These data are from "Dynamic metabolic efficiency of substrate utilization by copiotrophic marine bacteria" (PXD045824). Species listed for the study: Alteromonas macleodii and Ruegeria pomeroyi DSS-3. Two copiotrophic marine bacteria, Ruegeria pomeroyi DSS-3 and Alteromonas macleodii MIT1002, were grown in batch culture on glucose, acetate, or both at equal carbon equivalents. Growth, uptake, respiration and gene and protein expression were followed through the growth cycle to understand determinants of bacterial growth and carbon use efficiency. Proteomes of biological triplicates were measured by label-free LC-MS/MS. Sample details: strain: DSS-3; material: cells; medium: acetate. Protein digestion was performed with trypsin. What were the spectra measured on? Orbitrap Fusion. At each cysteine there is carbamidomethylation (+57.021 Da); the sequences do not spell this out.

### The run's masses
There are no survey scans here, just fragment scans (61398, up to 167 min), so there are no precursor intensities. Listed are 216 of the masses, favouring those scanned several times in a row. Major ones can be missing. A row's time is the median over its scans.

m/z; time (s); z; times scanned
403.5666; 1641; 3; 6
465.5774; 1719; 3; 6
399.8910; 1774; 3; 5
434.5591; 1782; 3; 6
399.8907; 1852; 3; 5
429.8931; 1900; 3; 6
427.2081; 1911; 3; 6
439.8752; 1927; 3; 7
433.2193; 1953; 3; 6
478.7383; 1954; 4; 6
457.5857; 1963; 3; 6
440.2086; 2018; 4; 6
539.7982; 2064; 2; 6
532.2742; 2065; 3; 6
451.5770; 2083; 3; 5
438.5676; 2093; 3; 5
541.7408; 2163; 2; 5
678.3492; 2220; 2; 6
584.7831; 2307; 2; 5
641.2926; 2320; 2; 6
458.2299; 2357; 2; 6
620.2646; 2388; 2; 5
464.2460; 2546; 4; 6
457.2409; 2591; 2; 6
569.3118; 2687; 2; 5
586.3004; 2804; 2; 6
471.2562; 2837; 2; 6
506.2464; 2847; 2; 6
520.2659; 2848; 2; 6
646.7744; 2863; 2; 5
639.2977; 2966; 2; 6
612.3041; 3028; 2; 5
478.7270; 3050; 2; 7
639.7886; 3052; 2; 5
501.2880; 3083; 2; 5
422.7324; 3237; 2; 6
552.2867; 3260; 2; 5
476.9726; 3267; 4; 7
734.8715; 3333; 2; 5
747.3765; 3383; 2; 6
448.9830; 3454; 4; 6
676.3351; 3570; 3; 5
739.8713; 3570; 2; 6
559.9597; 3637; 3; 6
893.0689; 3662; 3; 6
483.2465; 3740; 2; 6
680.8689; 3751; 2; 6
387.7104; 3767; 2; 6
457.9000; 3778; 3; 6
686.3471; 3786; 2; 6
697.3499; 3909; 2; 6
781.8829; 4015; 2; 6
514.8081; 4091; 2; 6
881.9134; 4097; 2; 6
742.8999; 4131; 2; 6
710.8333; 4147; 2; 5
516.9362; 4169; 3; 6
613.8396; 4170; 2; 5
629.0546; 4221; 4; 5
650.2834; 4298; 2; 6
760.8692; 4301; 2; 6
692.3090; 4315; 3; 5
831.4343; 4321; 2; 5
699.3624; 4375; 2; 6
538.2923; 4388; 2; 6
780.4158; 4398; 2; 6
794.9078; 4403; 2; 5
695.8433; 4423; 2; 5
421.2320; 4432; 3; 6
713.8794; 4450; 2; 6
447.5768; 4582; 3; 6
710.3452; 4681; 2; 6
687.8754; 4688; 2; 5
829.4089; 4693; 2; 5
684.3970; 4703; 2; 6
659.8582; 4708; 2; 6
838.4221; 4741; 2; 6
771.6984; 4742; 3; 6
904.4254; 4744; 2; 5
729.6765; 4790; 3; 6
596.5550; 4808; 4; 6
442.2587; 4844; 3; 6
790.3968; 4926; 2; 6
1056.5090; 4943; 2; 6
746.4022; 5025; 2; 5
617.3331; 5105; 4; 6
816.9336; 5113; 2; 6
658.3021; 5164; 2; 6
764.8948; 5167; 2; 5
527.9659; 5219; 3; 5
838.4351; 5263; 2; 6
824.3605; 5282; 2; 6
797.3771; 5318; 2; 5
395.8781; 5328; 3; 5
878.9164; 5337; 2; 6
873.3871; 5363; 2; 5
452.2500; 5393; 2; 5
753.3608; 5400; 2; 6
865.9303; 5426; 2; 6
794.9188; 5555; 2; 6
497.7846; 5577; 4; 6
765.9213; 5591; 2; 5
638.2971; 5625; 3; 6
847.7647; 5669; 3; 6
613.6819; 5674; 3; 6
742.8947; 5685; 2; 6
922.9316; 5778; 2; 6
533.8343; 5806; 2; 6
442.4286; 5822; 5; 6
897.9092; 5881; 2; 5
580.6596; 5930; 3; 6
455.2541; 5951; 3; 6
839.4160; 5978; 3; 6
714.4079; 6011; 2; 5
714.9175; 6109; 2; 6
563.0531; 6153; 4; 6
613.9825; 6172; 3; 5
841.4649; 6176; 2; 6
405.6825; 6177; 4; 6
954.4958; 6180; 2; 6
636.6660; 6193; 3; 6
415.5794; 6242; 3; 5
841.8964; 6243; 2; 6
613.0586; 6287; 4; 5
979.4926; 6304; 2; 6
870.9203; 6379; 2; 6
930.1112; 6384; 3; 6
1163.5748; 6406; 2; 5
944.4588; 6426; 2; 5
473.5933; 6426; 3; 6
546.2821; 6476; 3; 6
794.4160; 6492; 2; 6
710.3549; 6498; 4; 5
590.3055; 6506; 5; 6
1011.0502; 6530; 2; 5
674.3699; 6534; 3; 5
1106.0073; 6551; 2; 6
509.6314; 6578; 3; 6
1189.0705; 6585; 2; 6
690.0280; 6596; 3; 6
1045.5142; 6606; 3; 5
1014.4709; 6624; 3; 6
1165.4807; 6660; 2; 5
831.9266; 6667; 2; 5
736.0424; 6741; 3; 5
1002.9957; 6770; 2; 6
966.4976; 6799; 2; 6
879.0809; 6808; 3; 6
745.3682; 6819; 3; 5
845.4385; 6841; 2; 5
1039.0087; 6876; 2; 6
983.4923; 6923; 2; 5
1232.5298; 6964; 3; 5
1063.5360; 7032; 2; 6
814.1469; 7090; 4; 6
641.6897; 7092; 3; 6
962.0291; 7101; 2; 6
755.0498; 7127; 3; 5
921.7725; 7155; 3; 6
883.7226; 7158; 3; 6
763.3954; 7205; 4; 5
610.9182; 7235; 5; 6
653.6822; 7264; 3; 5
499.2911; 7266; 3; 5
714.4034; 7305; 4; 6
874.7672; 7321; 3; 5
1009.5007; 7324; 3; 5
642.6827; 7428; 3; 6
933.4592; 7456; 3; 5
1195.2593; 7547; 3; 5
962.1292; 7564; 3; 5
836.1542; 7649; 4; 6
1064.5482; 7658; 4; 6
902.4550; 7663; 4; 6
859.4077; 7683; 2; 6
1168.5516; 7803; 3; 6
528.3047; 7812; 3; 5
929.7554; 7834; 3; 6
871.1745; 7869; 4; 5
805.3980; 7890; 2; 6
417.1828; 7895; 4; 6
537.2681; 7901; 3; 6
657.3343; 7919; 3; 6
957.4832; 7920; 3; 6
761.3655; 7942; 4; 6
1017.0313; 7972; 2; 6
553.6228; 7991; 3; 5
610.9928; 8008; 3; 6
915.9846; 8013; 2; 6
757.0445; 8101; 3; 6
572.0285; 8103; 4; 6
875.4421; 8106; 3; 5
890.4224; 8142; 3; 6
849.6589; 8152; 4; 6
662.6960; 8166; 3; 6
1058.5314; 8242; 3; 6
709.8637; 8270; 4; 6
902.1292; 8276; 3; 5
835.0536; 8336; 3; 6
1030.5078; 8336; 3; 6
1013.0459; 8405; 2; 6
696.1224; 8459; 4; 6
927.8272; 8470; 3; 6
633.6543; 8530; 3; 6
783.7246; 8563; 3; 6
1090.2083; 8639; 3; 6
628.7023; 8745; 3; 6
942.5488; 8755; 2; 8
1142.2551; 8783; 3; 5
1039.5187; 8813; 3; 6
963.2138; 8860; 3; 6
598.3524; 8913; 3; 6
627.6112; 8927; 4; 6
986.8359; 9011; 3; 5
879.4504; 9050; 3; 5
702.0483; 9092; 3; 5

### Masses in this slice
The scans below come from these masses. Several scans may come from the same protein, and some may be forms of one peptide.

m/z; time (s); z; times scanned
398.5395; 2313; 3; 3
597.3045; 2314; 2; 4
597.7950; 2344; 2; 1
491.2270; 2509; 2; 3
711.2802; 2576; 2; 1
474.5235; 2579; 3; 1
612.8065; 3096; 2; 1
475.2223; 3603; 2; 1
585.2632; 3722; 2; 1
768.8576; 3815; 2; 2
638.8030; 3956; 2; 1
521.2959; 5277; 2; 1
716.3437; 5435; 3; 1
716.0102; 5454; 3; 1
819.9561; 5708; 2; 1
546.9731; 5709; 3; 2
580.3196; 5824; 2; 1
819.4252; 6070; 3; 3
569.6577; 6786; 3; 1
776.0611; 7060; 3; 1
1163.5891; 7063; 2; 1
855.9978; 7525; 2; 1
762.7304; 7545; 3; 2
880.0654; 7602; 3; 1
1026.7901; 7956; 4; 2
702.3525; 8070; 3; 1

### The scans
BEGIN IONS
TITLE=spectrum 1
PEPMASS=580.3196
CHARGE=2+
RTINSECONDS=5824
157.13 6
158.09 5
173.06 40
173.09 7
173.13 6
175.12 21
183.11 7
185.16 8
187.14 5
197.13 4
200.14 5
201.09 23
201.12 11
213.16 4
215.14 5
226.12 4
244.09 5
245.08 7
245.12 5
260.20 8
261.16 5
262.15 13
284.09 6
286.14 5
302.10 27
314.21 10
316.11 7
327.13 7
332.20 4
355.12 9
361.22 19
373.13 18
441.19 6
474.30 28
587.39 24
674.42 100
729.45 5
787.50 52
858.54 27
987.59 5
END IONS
Annotated peaks: 158.09 (y1-NH3), 173.06 (b2), 173.09 (int(EA-CO)), 173.13 (int(LS-CO)), 175.12 (y1), 183.11 (int(LS-H2O)), 185.16 (int(LV-CO)), 201.09 (int(EA)), 201.12 (int(LS)), 213.16 (int(LV)), 245.08 (int(DE)), 245.12 (y2-NH3), 262.15 (y2), 284.09 (b3-H2O), 302.10 (b3), 314.21 (int(LSL)), 316.11 (int(DEA)), 355.12 (b4-H2O), 361.22 (y3), 373.13 (b4), 474.30 (y4), 587.39 (y5), 674.42 (y6), 787.50 (y7), 858.54 (y8), 987.59 (y9)
Match: GDEALSLLVSR (secure)

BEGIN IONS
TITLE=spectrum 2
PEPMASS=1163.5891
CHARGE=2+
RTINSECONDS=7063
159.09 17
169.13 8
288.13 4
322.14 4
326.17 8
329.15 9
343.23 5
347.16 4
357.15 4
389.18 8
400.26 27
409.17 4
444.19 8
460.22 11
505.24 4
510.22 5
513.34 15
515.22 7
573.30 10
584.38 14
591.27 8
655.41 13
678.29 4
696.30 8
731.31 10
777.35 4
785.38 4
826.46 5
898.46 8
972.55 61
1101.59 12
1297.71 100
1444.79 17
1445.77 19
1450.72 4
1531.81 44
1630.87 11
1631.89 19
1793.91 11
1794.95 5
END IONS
Annotated peaks: 159.09 (W immonium), 288.13 (b2), 322.14 (int(SAY)), 326.17 (int(PVE)), 343.23 (y3), 347.16 (int(TSSA)), 357.15 (b3-H2O), 389.18 (int(PGYA)), 400.26 (y4), 409.17 (int(SSAY)), 444.19 (b4-H2O), 460.22 (int(PGYAA)), 513.34 (y5), 515.22 (b5-H2O), 573.30 (int(PGYAAL)), 584.38 (y6), 655.41 (y7), 678.29 (b6-H2O), 696.30 (b6), 777.35 (b7-H2O), 972.55 (y10), 1101.59 (y11), 1297.71 (y13), 1444.79 (y14), 1531.81 (y15), 1630.87 (y16)
Match: WTSSAYVSFPVEPGYAALGPVK (secure)

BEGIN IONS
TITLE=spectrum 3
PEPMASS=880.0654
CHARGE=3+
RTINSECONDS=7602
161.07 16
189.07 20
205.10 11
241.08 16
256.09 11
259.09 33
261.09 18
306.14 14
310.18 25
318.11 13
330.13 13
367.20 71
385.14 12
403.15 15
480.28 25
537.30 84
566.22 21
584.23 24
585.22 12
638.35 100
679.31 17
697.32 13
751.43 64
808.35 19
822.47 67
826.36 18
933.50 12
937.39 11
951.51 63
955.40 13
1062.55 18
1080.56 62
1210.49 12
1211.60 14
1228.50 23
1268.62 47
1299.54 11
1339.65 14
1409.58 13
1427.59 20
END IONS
Annotated peaks: 161.07 (int(GM-CO)), 189.07 (int(GM)), 205.10 (b2), 241.08 (int(EE-H2O)), 259.09 (int(EE)), 261.09 (int(ME)), 306.14 (b3), 310.18 (y2), 318.11 (int(GME)), 330.13 (int(EEA)), 367.20 (y3), 403.15 (int(EGTD)), 480.28 (y4), 537.30 (y5), 566.22 (b5-H2O), 584.23 (b5), 638.35 (y6), 679.31 (b6-H2O), 697.32 (b6), 751.43 (y7), 808.35 (b7-H2O), 822.47 (y8), 826.36 (b7), 933.50 (y9-H2O), 937.39 (b8-H2O), 951.51 (y9), 955.40 (b8), 1062.55 (y10-H2O), 1080.56 (y10), 1210.49 (b11-H2O), 1211.60 (y11), 1228.50 (b11), 1268.62 (y12), 1299.54 (b12), 1339.65 (y13), 1409.58 (b14-H2O), 1427.59 (b14)
Match: FGTYDLEEGTDAAGMEEALTGLGYK (secure)

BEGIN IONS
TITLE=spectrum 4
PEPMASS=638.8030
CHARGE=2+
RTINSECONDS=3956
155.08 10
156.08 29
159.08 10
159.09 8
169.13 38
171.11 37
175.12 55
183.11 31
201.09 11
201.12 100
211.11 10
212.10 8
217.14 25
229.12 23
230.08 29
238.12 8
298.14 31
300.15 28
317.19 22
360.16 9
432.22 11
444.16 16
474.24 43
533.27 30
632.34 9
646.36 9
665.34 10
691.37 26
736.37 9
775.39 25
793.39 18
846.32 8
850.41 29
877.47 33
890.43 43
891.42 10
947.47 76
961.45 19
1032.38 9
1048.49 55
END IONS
Annotated peaks: 159.08 (int(SA)), 175.12 (y1), 201.12 (a2), 211.11 (b2-H2O), 229.12 (b2), 298.14 (b3-H2O), 317.19 (y3), 432.22 (y4), 533.27 (y5), 646.36 (y6), 775.39 (y7), 890.43 (y8), 961.45 (y9), 1048.49 (y10)
Match: EVSADELTDAAR (secure)

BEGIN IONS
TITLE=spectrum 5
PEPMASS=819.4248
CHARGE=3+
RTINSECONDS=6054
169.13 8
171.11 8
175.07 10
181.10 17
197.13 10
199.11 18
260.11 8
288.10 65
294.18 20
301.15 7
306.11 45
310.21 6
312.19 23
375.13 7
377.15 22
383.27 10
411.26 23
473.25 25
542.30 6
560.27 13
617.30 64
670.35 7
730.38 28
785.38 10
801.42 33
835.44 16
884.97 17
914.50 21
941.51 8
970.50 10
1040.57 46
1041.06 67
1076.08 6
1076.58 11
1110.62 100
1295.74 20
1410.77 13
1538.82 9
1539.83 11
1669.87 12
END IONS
Annotated peaks: 169.13 (int(PV-CO)), 171.11 (int(IG)), 175.07 (b2), 181.10 (int(PT-H2O)), 197.13 (int(PV)), 199.11 (int(PT)), 260.11 (int(MQ)), 288.10 (b3-H2O), 294.18 (int(PTI-H2O)), 301.15 (int(DGK)), 306.11 (b3), 310.21 (int(PVL)), 312.19 (int(PTI)), 375.13 (int(MQD)), 377.15 (b4), 411.26 (int(PTIV)), 473.25 (y5), 542.30 (int(PTIVM)), 560.27 (y6), 617.30 (y7), 730.38 (y8), 801.42 (y9), 835.44 (y17 2+), 884.97 (y18 2+), 914.50 (y10), 941.51 (y19 2+), 1040.57 (y21 2+), 1041.06 (y21 2+ isotope), 1076.08 (y22 2+), 1076.58 (y22 2+ isotope), 1110.62 (y12), 1295.74 (y14), 1410.77 (y15), 1538.82 (y16), 1539.83 (y16 isotope), 1669.87 (y17)
Match: SSMAPTIVMQDGKPVLAIGSPGGSR (secure)

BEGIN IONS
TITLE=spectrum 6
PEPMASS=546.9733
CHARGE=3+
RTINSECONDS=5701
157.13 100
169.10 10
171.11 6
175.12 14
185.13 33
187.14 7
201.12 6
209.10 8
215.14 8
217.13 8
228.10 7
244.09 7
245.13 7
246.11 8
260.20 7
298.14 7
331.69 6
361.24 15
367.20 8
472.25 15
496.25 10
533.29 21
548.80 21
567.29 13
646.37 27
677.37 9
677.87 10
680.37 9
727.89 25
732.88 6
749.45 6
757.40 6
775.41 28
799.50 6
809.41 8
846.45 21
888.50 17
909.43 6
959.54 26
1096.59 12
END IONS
Annotated peaks: 157.13 (a2), 171.11 (int(GL)), 185.13 (b2), 187.14 (int(LT-CO)), 209.10 (int(HA)), 215.14 (int(LT)), 228.10 (int(TSG-H2O)), 246.11 (int(TSG)), 260.20 (y2), 331.69 (b7-H2O 2+), 361.24 (y3), 367.20 (b8-H2O 2+), 533.29 (y5), 548.80 (y10 2+), 646.37 (y6), 677.37 (y13 2+), 677.87 (y13 2+ isotope), 680.37 (b7), 727.89 (y14 2+), 757.40 (y7-H2O), 775.41 (y7), 888.50 (y8), 959.54 (y9), 1096.59 (y10)
Match: ALTSGLHAIEIGDTLK (secure)

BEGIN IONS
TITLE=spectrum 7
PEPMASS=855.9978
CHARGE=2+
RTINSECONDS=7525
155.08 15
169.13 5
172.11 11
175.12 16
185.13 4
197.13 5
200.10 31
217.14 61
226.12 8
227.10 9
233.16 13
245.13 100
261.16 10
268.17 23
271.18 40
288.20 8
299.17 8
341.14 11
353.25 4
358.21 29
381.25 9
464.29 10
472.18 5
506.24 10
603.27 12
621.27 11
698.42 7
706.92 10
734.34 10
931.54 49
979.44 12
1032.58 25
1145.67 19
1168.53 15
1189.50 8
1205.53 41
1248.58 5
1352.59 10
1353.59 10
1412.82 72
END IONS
Annotated peaks: 175.12 (y1), 200.10 (b3), 268.17 (int(PGL)), 271.18 (y2-NH3), 288.20 (y2), 299.17 (b4), 381.25 (int(PGLL)), 706.92 (y13 2+), 931.54 (y8), 1032.58 (y9), 1145.67 (y10), 1412.82 (y13)
Match: AAGVPGLLTPFQVATLR (probable)
Likely interfering peptide: MLIFPENMLDNMNK/2 at m/z 855.40, with 245.13 (b2), 261.16 (y2), 358.21 (b3), 506.24 (y4), 621.27 (y5), 979.44 (y8), 1205.53 (y10)

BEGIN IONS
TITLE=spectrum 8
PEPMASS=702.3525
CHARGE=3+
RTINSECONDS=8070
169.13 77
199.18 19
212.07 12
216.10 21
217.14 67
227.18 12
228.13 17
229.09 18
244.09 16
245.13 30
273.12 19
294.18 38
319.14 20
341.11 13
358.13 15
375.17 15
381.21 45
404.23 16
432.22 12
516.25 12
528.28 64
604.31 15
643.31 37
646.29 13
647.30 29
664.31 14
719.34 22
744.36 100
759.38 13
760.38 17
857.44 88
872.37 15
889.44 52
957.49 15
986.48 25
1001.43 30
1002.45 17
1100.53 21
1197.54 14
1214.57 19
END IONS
Annotated peaks: 199.18 (int(LL-CO)), 216.10 (int(TN)), 217.14 (a2), 227.18 (int(LL)), 228.13 (int(LN)), 229.09 (int(NN)), 244.09 (int(NE)), 245.13 (b2), 273.12 (int(TNG)), 294.18 (y2), 319.14 (int(NGF)), 358.13 (int(NNE)), 381.21 (y3), 432.22 (int(NGFL)), 528.28 (y4), 643.31 (y5), 664.31 (b6), 744.36 (y6), 759.38 (b7-H2O), 857.44 (y7), 986.48 (y8), 1100.53 (y9), 1197.54 (y10-NH3), 1214.57 (y10)
Match: LMTNGFLLNNELTDFSFK at M+1 (secure)

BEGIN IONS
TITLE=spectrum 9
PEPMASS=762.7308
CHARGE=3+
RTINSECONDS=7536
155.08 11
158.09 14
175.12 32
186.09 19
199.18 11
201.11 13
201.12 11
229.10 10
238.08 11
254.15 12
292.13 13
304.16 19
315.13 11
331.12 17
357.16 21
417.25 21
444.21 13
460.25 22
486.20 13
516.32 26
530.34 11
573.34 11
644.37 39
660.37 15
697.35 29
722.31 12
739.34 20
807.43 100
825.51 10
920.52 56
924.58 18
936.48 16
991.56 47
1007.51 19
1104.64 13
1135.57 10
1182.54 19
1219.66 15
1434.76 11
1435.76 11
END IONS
Annotated peaks: 155.08 (int(PG)), 158.09 (a2), 175.12 (y1), 186.09 (b2), 201.12 (int(LS)), 254.15 (int(PGV)), 292.13 (int(YQ)), 304.16 (y2), 315.13 (b3), 331.12 (int(SGAD)), 417.25 (y3), 486.20 (b5), 516.32 (y4), 644.37 (y5), 722.31 (b8-NH3), 739.34 (b8), 807.43 (y6), 920.52 (y7), 991.56 (y8), 1104.64 (y9), 1182.54 (b13), 1219.66 (y10), 1434.76 (y13), 1435.76 (y13 isotope)
Match: NAEGNPGVLSGADLALYQVIER (secure)

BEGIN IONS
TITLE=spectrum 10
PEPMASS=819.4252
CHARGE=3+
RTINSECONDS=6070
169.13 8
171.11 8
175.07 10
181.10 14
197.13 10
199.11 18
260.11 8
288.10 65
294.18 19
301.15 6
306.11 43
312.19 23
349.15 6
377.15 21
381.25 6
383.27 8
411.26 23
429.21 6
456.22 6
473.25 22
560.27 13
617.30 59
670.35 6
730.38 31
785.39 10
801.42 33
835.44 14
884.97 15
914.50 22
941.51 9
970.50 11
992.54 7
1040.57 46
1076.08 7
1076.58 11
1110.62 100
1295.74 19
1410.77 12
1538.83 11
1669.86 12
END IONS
Same precursor as scan 5 and at about the same time. Recurring here: scan 5's y15, y16, y17, y17 2+, y18 2+, y19 2+, y21 2+ and y22 2+.
Annotated peaks: 169.13 (int(PV-CO)), 171.11 (int(IG)), 175.07 (b2), 181.10 (int(PT-H2O)), 197.13 (int(PV)), 199.11 (int(PT)), 260.11 (int(MQ)), 288.10 (b3-H2O), 294.18 (int(PTI-H2O)), 301.15 (int(DGK)), 306.11 (b3), 312.19 (int(PTI)), 349.15 (a4), 377.15 (b4), 381.25 (int(PVLA)), 411.26 (int(PTIV)), 429.21 (int(QDGK)), 456.22 (y5-NH3), 473.25 (y5), 617.30 (y7), 730.38 (y8), 801.42 (y9), 835.44 (y17 2+), 884.97 (y18 2+), 914.50 (y10), 941.51 (y19 2+), 1040.57 (y21 2+), 1076.08 (y22 2+), 1076.58 (y22 2+ isotope), 1110.62 (y12), 1295.74 (y14), 1410.77 (y15), 1538.83 (y16), 1669.86 (y17)
Match: SSMAPTIVMQDGKPVLAIGSPGGSR (secure)

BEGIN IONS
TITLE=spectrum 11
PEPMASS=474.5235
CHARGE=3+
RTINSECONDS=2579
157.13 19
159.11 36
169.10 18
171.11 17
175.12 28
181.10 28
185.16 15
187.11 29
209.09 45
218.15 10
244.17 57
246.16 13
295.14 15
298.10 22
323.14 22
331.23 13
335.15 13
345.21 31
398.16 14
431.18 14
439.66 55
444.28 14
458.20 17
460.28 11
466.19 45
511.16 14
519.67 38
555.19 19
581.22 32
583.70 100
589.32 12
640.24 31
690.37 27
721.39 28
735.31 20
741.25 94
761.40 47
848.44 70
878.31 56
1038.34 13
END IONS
Annotated peaks: 171.11 (int(LG)), 175.12 (y1), 298.10 (int(CH)), 335.15 (y2), 439.66 (y6 2+), 466.19 (y3), 511.16 (y7-NH3 2+), 519.67 (y7 2+), 555.19 (y8 2+), 581.22 (y4), 583.70 (y9 2+), 640.24 (y10 2+), 741.25 (y5), 878.31 (y6), 1038.34 (y7)
Match: AALGACHCDMCR (secure)

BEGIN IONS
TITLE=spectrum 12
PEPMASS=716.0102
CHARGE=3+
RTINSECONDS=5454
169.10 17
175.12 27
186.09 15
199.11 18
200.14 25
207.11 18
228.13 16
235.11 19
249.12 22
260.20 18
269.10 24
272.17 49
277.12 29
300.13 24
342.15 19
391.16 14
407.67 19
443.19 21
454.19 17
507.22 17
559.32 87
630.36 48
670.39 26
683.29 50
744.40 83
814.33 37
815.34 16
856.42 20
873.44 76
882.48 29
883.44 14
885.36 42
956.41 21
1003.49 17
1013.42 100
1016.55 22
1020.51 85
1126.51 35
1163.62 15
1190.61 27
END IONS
Annotated peaks: 186.09 (int(GQ)), 249.12 (int(FE-CO)), 260.20 (y2), 269.10 (b2), 277.12 (int(FE)), 300.13 (int(NAGG)), 342.15 (b6 2+), 391.16 (int(FEN)), 407.67 (b7 2+), 443.19 (b8 2+), 454.19 (b4), 507.22 (b10 2+), 559.32 (y6), 630.36 (y7), 683.29 (b6), 744.40 (y8), 814.33 (b7), 856.42 (y9-NH3), 873.44 (y9), 885.36 (b8), 956.41 (b9), 1003.49 (y10-NH3), 1013.42 (b10), 1020.51 (y10), 1126.51 (b11), 1190.61 (y12)
Match: MHGQTQMAAGLFENAGGNALK (secure)

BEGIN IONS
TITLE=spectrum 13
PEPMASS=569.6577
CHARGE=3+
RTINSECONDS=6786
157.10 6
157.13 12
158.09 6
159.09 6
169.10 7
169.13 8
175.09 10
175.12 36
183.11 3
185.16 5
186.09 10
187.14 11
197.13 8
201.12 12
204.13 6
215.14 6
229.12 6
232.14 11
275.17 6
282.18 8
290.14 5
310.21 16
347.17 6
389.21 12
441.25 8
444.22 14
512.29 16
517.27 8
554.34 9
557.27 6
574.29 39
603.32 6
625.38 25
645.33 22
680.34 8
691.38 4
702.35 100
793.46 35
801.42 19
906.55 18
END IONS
Annotated peaks: 157.10 (int(VG)), 158.09 (y1-NH3), 169.10 (int(AP)), 169.13 (int(PV-CO)), 175.12 (y1), 186.09 (int(GQ)), 197.13 (int(PV)), 282.18 (int(PAL)), 290.14 (y2), 310.21 (b3), 389.21 (y3), 441.25 (int(PVLM)), 512.29 (int(PVLMA)), 517.27 (y4), 554.34 (b5), 574.29 (y5), 625.38 (b6), 645.33 (y6), 702.35 (y7), 793.46 (b8), 801.42 (y8), 906.55 (b9)
Match: LPVLMAPALVGAGQVDR (secure)

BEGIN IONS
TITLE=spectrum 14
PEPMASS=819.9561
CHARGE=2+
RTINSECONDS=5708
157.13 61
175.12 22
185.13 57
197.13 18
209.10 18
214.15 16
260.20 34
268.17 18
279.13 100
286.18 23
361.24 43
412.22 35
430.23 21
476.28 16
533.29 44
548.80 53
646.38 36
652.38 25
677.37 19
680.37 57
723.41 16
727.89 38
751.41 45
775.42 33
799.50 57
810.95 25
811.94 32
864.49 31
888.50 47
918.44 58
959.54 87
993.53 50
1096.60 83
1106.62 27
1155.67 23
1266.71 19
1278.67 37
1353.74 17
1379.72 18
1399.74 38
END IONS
Same neutral mass as scan 6, at another charge and at about the same time. The peaks in common include scan 6's y6, y7, y8, y9, y10, y10 2+, y13 2+ and y14 2+.
Annotated peaks: 157.13 (a2), 185.13 (b2), 209.10 (int(HA)), 260.20 (y2), 268.17 (b3-H2O), 286.18 (b3), 361.24 (y3), 412.22 (b5-H2O), 430.23 (b5), 533.29 (y5), 548.80 (y10 2+), 646.38 (y6), 677.37 (y13 2+), 680.37 (b7), 723.41 (a8), 727.89 (y14 2+), 751.41 (b8), 775.42 (y7), 810.95 (p-H2O 2+), 864.49 (b9), 888.50 (y8), 959.54 (y9), 993.53 (b10), 1096.60 (y10), 1106.62 (b11), 1266.71 (y12), 1278.67 (b13), 1353.74 (y13), 1379.72 (b14)
Match: ALTSGLHAIEIGDTLK (secure)

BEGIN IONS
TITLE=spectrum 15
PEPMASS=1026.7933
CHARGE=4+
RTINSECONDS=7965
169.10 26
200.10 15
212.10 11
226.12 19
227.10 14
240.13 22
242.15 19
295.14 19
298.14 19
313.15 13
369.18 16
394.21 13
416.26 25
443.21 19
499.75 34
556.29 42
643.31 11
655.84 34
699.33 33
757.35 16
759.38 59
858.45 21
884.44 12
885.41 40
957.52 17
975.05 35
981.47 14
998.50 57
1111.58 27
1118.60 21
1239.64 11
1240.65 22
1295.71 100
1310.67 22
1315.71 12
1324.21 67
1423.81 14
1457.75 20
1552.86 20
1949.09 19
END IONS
Annotated peaks: 169.10 (int(PA)), 200.10 (int(QA)), 212.10 (b2), 226.12 (int(PAG)), 240.13 (int(PAA)), 242.15 (int(QL)), 313.15 (int(PAGS)), 416.26 (y4), 643.31 (int(PPDAYV)), 757.35 (b7), 759.38 (y7), 858.45 (y8), 885.41 (b8), 957.52 (y9), 975.05 (y19 2+), 981.47 (b9-NH3), 998.50 (b9), 1111.58 (b10), 1118.60 (y22 2+), 1239.64 (b11), 1295.71 (y13), 1310.67 (b12), 1315.71 (y27-NH3 2+), 1324.21 (y27 2+), 1423.81 (y14), 1457.75 (b13), 1552.86 (y15), 1949.09 (y19)
Match: NPPDAYVQLIQAFPAGSVATDPVTVEKPAAVVVPMDLAGR (uncertain); else PNPDAYVQLIQAFPAGSVATDPVTVEKPAAVVVPMDLAGR (outside chance)
These differ by one swap of neighbours.

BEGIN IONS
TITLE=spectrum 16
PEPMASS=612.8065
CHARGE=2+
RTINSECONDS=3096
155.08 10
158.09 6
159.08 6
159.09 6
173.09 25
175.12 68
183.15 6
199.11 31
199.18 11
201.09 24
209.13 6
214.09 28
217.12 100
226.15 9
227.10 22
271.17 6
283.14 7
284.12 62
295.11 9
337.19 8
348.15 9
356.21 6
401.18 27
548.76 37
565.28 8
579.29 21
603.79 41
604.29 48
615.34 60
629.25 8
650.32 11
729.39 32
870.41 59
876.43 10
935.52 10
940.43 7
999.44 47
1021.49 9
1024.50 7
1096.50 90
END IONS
Annotated peaks: 158.09 (y1-NH3), 175.12 (y1), 199.11 (int(PE-CO)), 209.13 (b2-NH3), 226.15 (b2), 227.10 (int(PE)), 284.12 (int(PEG)), 337.19 (b3-H2O), 548.76 (y10 2+), 579.29 (y5), 603.79 (p-H2O 2+), 604.29 (p-NH3 2+), 650.32 (y6), 870.41 (y8), 999.44 (y9), 1096.50 (y10)
Match: KPEGYAFAGER (secure)
Likely interfering peptide: AEFM(ox)NPGQSVK/2 at m/z 612.29, with 201.09 (b2), 348.15 (b3), 615.34 (y6), 729.39 (y7), 876.43 (y8)

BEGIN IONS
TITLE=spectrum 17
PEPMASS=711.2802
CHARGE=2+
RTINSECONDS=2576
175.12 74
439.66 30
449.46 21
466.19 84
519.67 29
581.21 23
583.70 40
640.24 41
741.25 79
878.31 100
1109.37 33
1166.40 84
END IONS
The same neutral mass as scan 11, at another charge and at about the same time. Shared peaks include that scan's y3, y4, y5, y6, y6 2+, y7 2+, y9 2+ and y10 2+.
Annotated peaks: 175.12 (y1), 439.66 (y6 2+), 466.19 (y3), 519.67 (y7 2+), 581.21 (y4), 583.70 (y9 2+), 640.24 (y10 2+), 741.25 (y5), 878.31 (y6), 1109.37 (y8), 1166.40 (y9)
Match: AALGACHCDMCR (secure)

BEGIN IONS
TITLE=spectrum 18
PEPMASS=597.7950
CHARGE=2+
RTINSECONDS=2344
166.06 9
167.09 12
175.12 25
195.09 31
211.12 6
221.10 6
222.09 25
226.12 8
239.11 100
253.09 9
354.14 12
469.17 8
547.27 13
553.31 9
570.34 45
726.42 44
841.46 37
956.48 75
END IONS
Annotated peaks: 175.12 (y1), 211.12 (a2), 221.10 (b2-H2O), 239.11 (b2), 253.09 (int(HD)), 354.14 (b3), 469.17 (b4), 547.27 (y10 2+), 553.31 (y5-NH3), 570.34 (y5), 726.42 (y7), 841.46 (y8), 956.48 (y9)
Match: THDN(deam)GVPIANR (secure)

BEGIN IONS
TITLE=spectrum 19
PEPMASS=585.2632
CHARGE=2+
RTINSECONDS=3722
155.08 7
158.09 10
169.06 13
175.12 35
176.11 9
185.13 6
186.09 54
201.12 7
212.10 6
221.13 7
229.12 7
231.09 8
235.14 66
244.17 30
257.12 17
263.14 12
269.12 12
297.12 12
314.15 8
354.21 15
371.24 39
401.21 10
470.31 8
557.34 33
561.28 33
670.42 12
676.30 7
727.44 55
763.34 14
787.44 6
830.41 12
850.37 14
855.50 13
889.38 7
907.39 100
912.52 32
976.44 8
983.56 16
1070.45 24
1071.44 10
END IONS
Annotated peaks: 158.09 (y1-NH3), 175.12 (y1), 235.14 (a2), 263.14 (b2), 561.28 (y4), 676.30 (y5), 763.34 (y6), 850.37 (y7), 889.38 (y8-H2O), 907.39 (y8), 1070.45 (y9)
Match: VYGSSDWAER (secure)
Likely interfering peptide: ANAGQGLSVPVR/2 at m/z 584.82, with 186.09 (b2), 257.12 (b3), 314.15 (b4), 371.24 (y3), 470.31 (y4), 557.34 (y5), 670.42 (y6), 727.44 (y7), 855.50 (y8), 912.52 (y9), 983.56 (y10)

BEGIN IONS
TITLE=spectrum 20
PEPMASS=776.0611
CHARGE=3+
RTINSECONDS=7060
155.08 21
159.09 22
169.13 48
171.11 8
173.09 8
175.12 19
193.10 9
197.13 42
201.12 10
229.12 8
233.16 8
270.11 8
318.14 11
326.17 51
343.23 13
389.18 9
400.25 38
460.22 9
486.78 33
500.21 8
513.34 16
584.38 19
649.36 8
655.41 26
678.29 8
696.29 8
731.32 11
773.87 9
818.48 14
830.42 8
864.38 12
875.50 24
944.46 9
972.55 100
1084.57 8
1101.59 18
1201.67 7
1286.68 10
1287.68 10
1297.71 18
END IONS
The same neutral mass as scan 2, in a different charge state and at about the same time. Recurring here: that scan's y3, y4, y5, y6, y7, y10, y11 and y13.
Annotated peaks: 155.08 (int(PG)), 159.09 (W immonium), 169.13 (int(PV-CO)), 171.11 (int(LG)), 197.13 (int(PV)), 201.12 (int(VE-CO)), 229.12 (int(VE)), 318.14 (int(PGY)), 326.17 (int(PVE)), 343.23 (y3), 389.18 (int(PGYA)), 400.25 (y4), 460.22 (int(PGYAA)), 486.78 (y10 2+), 513.34 (y5), 584.38 (y6), 649.36 (y13 2+), 655.41 (y7), 678.29 (b6-H2O), 696.29 (b6), 818.48 (y8), 864.38 (b8-H2O), 875.50 (y9), 972.55 (y10), 1084.57 (y11-NH3), 1101.59 (y11), 1297.71 (y13)
Match: WTSSAYVSFPVEPGYAALGPVK (secure)

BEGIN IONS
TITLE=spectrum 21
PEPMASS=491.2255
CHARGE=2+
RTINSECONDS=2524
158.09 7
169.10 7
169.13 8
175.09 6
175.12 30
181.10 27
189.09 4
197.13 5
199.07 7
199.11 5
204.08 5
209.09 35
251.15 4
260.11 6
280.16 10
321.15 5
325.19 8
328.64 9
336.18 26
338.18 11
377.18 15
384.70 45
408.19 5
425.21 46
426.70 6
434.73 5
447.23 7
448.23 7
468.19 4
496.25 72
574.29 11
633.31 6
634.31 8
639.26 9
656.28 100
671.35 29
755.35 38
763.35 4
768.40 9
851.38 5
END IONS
Annotated peaks: 158.09 (y1-NH3), 169.13 (int(PV-CO)), 175.12 (y1), 197.13 (int(PV)), 199.11 (a2), 209.09 (b2-H2O), 260.11 (int(VC)), 321.15 (y2-NH3), 328.64 (y5 2+), 338.18 (y2), 408.19 (y3-NH3), 425.21 (y3), 426.70 (y7 2+), 468.19 (b4-H2O), 496.25 (y4), 639.26 (y5-NH3), 656.28 (y5), 755.35 (y6)
Match: EPVCASYR (secure)

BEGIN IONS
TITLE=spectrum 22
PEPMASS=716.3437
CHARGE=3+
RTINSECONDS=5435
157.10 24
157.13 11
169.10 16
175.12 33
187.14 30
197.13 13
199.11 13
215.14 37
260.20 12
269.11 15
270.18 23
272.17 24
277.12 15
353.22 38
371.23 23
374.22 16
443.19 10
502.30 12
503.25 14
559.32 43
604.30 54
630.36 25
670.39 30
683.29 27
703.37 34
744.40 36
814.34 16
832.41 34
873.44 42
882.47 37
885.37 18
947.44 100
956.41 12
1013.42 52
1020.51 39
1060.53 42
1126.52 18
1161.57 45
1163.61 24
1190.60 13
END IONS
Annotated peaks: 260.20 (y2), 269.11 (b2), 443.19 (b8 2+), 502.30 (y5), 559.32 (y6), 630.36 (y7), 683.29 (b6), 744.40 (y8), 814.34 (b7), 873.44 (y9), 885.37 (b8), 956.41 (b9), 1013.42 (b10), 1020.51 (y10), 1126.52 (b11), 1190.60 (y12)
Match: MHGQTQMAAGLFENAGGNALK at M+1 (secure)

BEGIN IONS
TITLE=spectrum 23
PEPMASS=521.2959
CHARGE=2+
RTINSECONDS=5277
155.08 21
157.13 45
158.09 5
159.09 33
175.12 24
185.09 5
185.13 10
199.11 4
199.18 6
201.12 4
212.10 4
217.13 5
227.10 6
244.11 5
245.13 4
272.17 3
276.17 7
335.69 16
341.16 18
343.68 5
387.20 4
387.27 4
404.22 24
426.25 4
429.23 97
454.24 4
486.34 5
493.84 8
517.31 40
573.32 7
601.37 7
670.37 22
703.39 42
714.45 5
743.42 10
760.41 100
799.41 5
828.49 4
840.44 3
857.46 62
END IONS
Annotated peaks: 155.08 (int(PG)), 157.13 (a2), 158.09 (y1-NH3), 159.09 (W immonium), 175.12 (y1), 185.13 (b2), 244.11 (int(GW)), 276.17 (y2), 341.16 (int(PGW)), 343.68 (y5-NH3 2+), 387.20 (y3-NH3), 404.22 (y3), 429.23 (y7 2+), 454.24 (int(IPGW)), 517.31 (y4), 703.39 (y5), 760.41 (y6), 840.44 (y7-NH3), 857.46 (y7)
Match: AIPGWLQTR (secure)
Likely interfering peptide: DPNLDVLVR/2 at m/z 520.79, with 387.27 (y3), 486.34 (y4), 601.37 (y5), 714.45 (y6), 828.49 (y7)

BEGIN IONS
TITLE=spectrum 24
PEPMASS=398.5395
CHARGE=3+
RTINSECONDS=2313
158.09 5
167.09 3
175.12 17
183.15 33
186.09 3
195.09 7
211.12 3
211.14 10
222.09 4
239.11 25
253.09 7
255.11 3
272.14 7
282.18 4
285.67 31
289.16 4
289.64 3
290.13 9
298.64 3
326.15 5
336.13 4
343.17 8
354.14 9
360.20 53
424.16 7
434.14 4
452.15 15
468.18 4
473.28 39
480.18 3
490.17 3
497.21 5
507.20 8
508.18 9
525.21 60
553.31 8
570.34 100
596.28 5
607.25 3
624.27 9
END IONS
Compared with scan 18, the neutral mass is about 0.98 Da lighter. The peaks in common include scan 18's b2, b3, y1 and y5. Moved by the same mass: scan 18's b4 to 468.18.
Annotated peaks: 158.09 (y1-NH3), 175.12 (y1), 183.15 (int(PI-CO)), 186.09 (int(AN)), 211.12 (a2), 211.14 (int(PI)), 239.11 (b2), 253.09 (int(HD)), 272.14 (y2-NH3), 282.18 (int(PIA)), 285.67 (y5 2+), 289.16 (y2), 326.15 (a3), 336.13 (b3-H2O), 343.17 (y3-NH3), 354.14 (b3), 360.20 (y3), 424.16 (int(HDNG)), 468.18 (b4), 473.28 (y4), 497.21 (a5), 507.20 (b5-H2O), 508.18 (b5-NH3), 525.21 (b5), 553.31 (y5-NH3), 570.34 (y5), 596.28 (a6), 607.25 (b6-NH3), 624.27 (b6)
Match: THDNGVPIANR (secure)

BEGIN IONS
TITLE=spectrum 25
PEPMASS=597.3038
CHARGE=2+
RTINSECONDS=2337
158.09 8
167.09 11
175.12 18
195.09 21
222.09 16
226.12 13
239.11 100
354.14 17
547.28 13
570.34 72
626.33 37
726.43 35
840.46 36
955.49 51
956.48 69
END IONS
Same neutral mass as scan 24, in a different charge state and at about the same time. Shared peaks include that scan's b2, b3, y1 and y5.
Annotated peaks: 158.09 (y1-NH3), 175.12 (y1), 239.11 (b2), 354.14 (b3), 570.34 (y5), 726.43 (y7), 840.46 (y8), 955.49 (y9)
Match: THDNGVPIANR (secure)

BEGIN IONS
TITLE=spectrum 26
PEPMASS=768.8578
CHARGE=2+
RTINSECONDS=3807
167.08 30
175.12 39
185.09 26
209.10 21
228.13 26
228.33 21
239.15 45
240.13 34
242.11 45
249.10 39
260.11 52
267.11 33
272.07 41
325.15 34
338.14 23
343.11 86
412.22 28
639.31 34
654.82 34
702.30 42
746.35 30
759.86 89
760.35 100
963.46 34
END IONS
Annotated peaks: -
Match: none found

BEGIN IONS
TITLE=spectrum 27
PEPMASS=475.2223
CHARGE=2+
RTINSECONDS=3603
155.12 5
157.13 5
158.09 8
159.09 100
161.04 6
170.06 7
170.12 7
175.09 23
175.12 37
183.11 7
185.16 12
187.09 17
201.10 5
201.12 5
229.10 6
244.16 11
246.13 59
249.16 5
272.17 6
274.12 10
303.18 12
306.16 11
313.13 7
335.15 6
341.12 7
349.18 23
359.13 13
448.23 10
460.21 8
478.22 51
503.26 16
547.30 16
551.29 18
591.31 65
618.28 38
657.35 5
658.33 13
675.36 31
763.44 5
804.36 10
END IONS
Annotated peaks: 158.09 (y1-NH3), 159.09 (W immonium), 175.12 (y1), 341.12 (b3-H2O), 349.18 (y3), 359.13 (b3), 460.21 (y4-H2O), 478.22 (y4), 591.31 (y5)
Match: DGWIESSR (secure)

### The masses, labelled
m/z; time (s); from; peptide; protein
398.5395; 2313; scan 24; THDNGVPIANR; ggt
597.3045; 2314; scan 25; THDNGVPIANR; ggt
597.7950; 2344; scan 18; THDN(deam)GVPIANR; ggt
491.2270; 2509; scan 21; EPVCASYR; ggt
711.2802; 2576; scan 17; AALGACHCDMCR; CENP-V/GFA domain-containing protein (Q5LLZ5)
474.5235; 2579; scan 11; AALGACHCDMCR; CENP-V/GFA domain-containing protein (Q5LLZ5)
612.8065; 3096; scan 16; KPEGYAFAGER; CENP-V/GFA domain-containing protein (Q5LLZ5)
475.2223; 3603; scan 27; DGWIESSR; PaaX domain protein (Q5LVG8)
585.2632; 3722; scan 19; VYGSSDWAER; CENP-V/GFA domain-containing protein (Q5LLZ5)
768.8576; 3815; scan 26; unlabelled; -
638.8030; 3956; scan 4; EVSADELTDAAR; nylA
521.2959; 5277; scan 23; AIPGWLQTR; PaaX domain protein (Q5LVG8)
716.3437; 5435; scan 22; MHGQTQMAAGLFENAGGNALK at M+1; CENP-V/GFA domain-containing protein (Q5LLZ5)
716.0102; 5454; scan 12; MHGQTQMAAGLFENAGGNALK; CENP-V/GFA domain-containing protein (Q5LLZ5)
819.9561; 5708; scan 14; ALTSGLHAIEIGDTLK; ggt
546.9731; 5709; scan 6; ALTSGLHAIEIGDTLK; ggt
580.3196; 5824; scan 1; GDEALSLLVSR; OmpA domain protein (Q5LM07)
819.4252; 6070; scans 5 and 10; SSMAPTIVMQDGKPVLAIGSPGGSR; ggt
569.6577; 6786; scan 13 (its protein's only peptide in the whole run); LPVLMAPALVGAGQVDR; cdsA (rests on one peptide)
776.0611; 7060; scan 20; WTSSAYVSFPVEPGYAALGPVK; CENP-V/GFA domain-containing protein (Q5LLZ5)
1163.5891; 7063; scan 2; WTSSAYVSFPVEPGYAALGPVK; CENP-V/GFA domain-containing protein (Q5LLZ5)
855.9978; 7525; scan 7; AAGVPGLLTPFQVATLR; PaaX domain protein (Q5LVG8)
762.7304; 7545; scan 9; NAEGNPGVLSGADLALYQVIER; ggt
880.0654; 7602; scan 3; FGTYDLEEGTDAAGMEEALTGLGYK; ggt
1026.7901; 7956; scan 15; NPPDAYVQLIQAFPAGSVATDPVTVEKPAAVVVPMDLAGR (uncertain); OmpA domain protein (Q5LM07), if the peptide is right
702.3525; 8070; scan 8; LMTNGFLLNNELTDFSFK at M+1; ggt

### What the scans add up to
- Scans 2, 11, 12, 16, 17, 19, 20 and 22: 5 peptides of CENP-V/GFA domain-containing protein (SPO3769, Q5LLZ5). These scans cover residues 22-33, 35-66, 86-106 and 114-124 of its 145 residues.
- Scans 3, 5, 6, 8, 9, 10, 14, 18, 21, 24 and 25: 7 peptides of Glutathione hydrolase proenzyme (ggt, Q5LVR7). These scans cover residues 273-302, 446-474, 483-507, 539-563 and 568-583 of its 597 residues.
- Scans 7, 23 and 27: 3 peptides of PaaX domain protein (SPO0734, Q5LVG8). These scans cover residues 71-78, 166-174 and 196-212 of its 266 residues.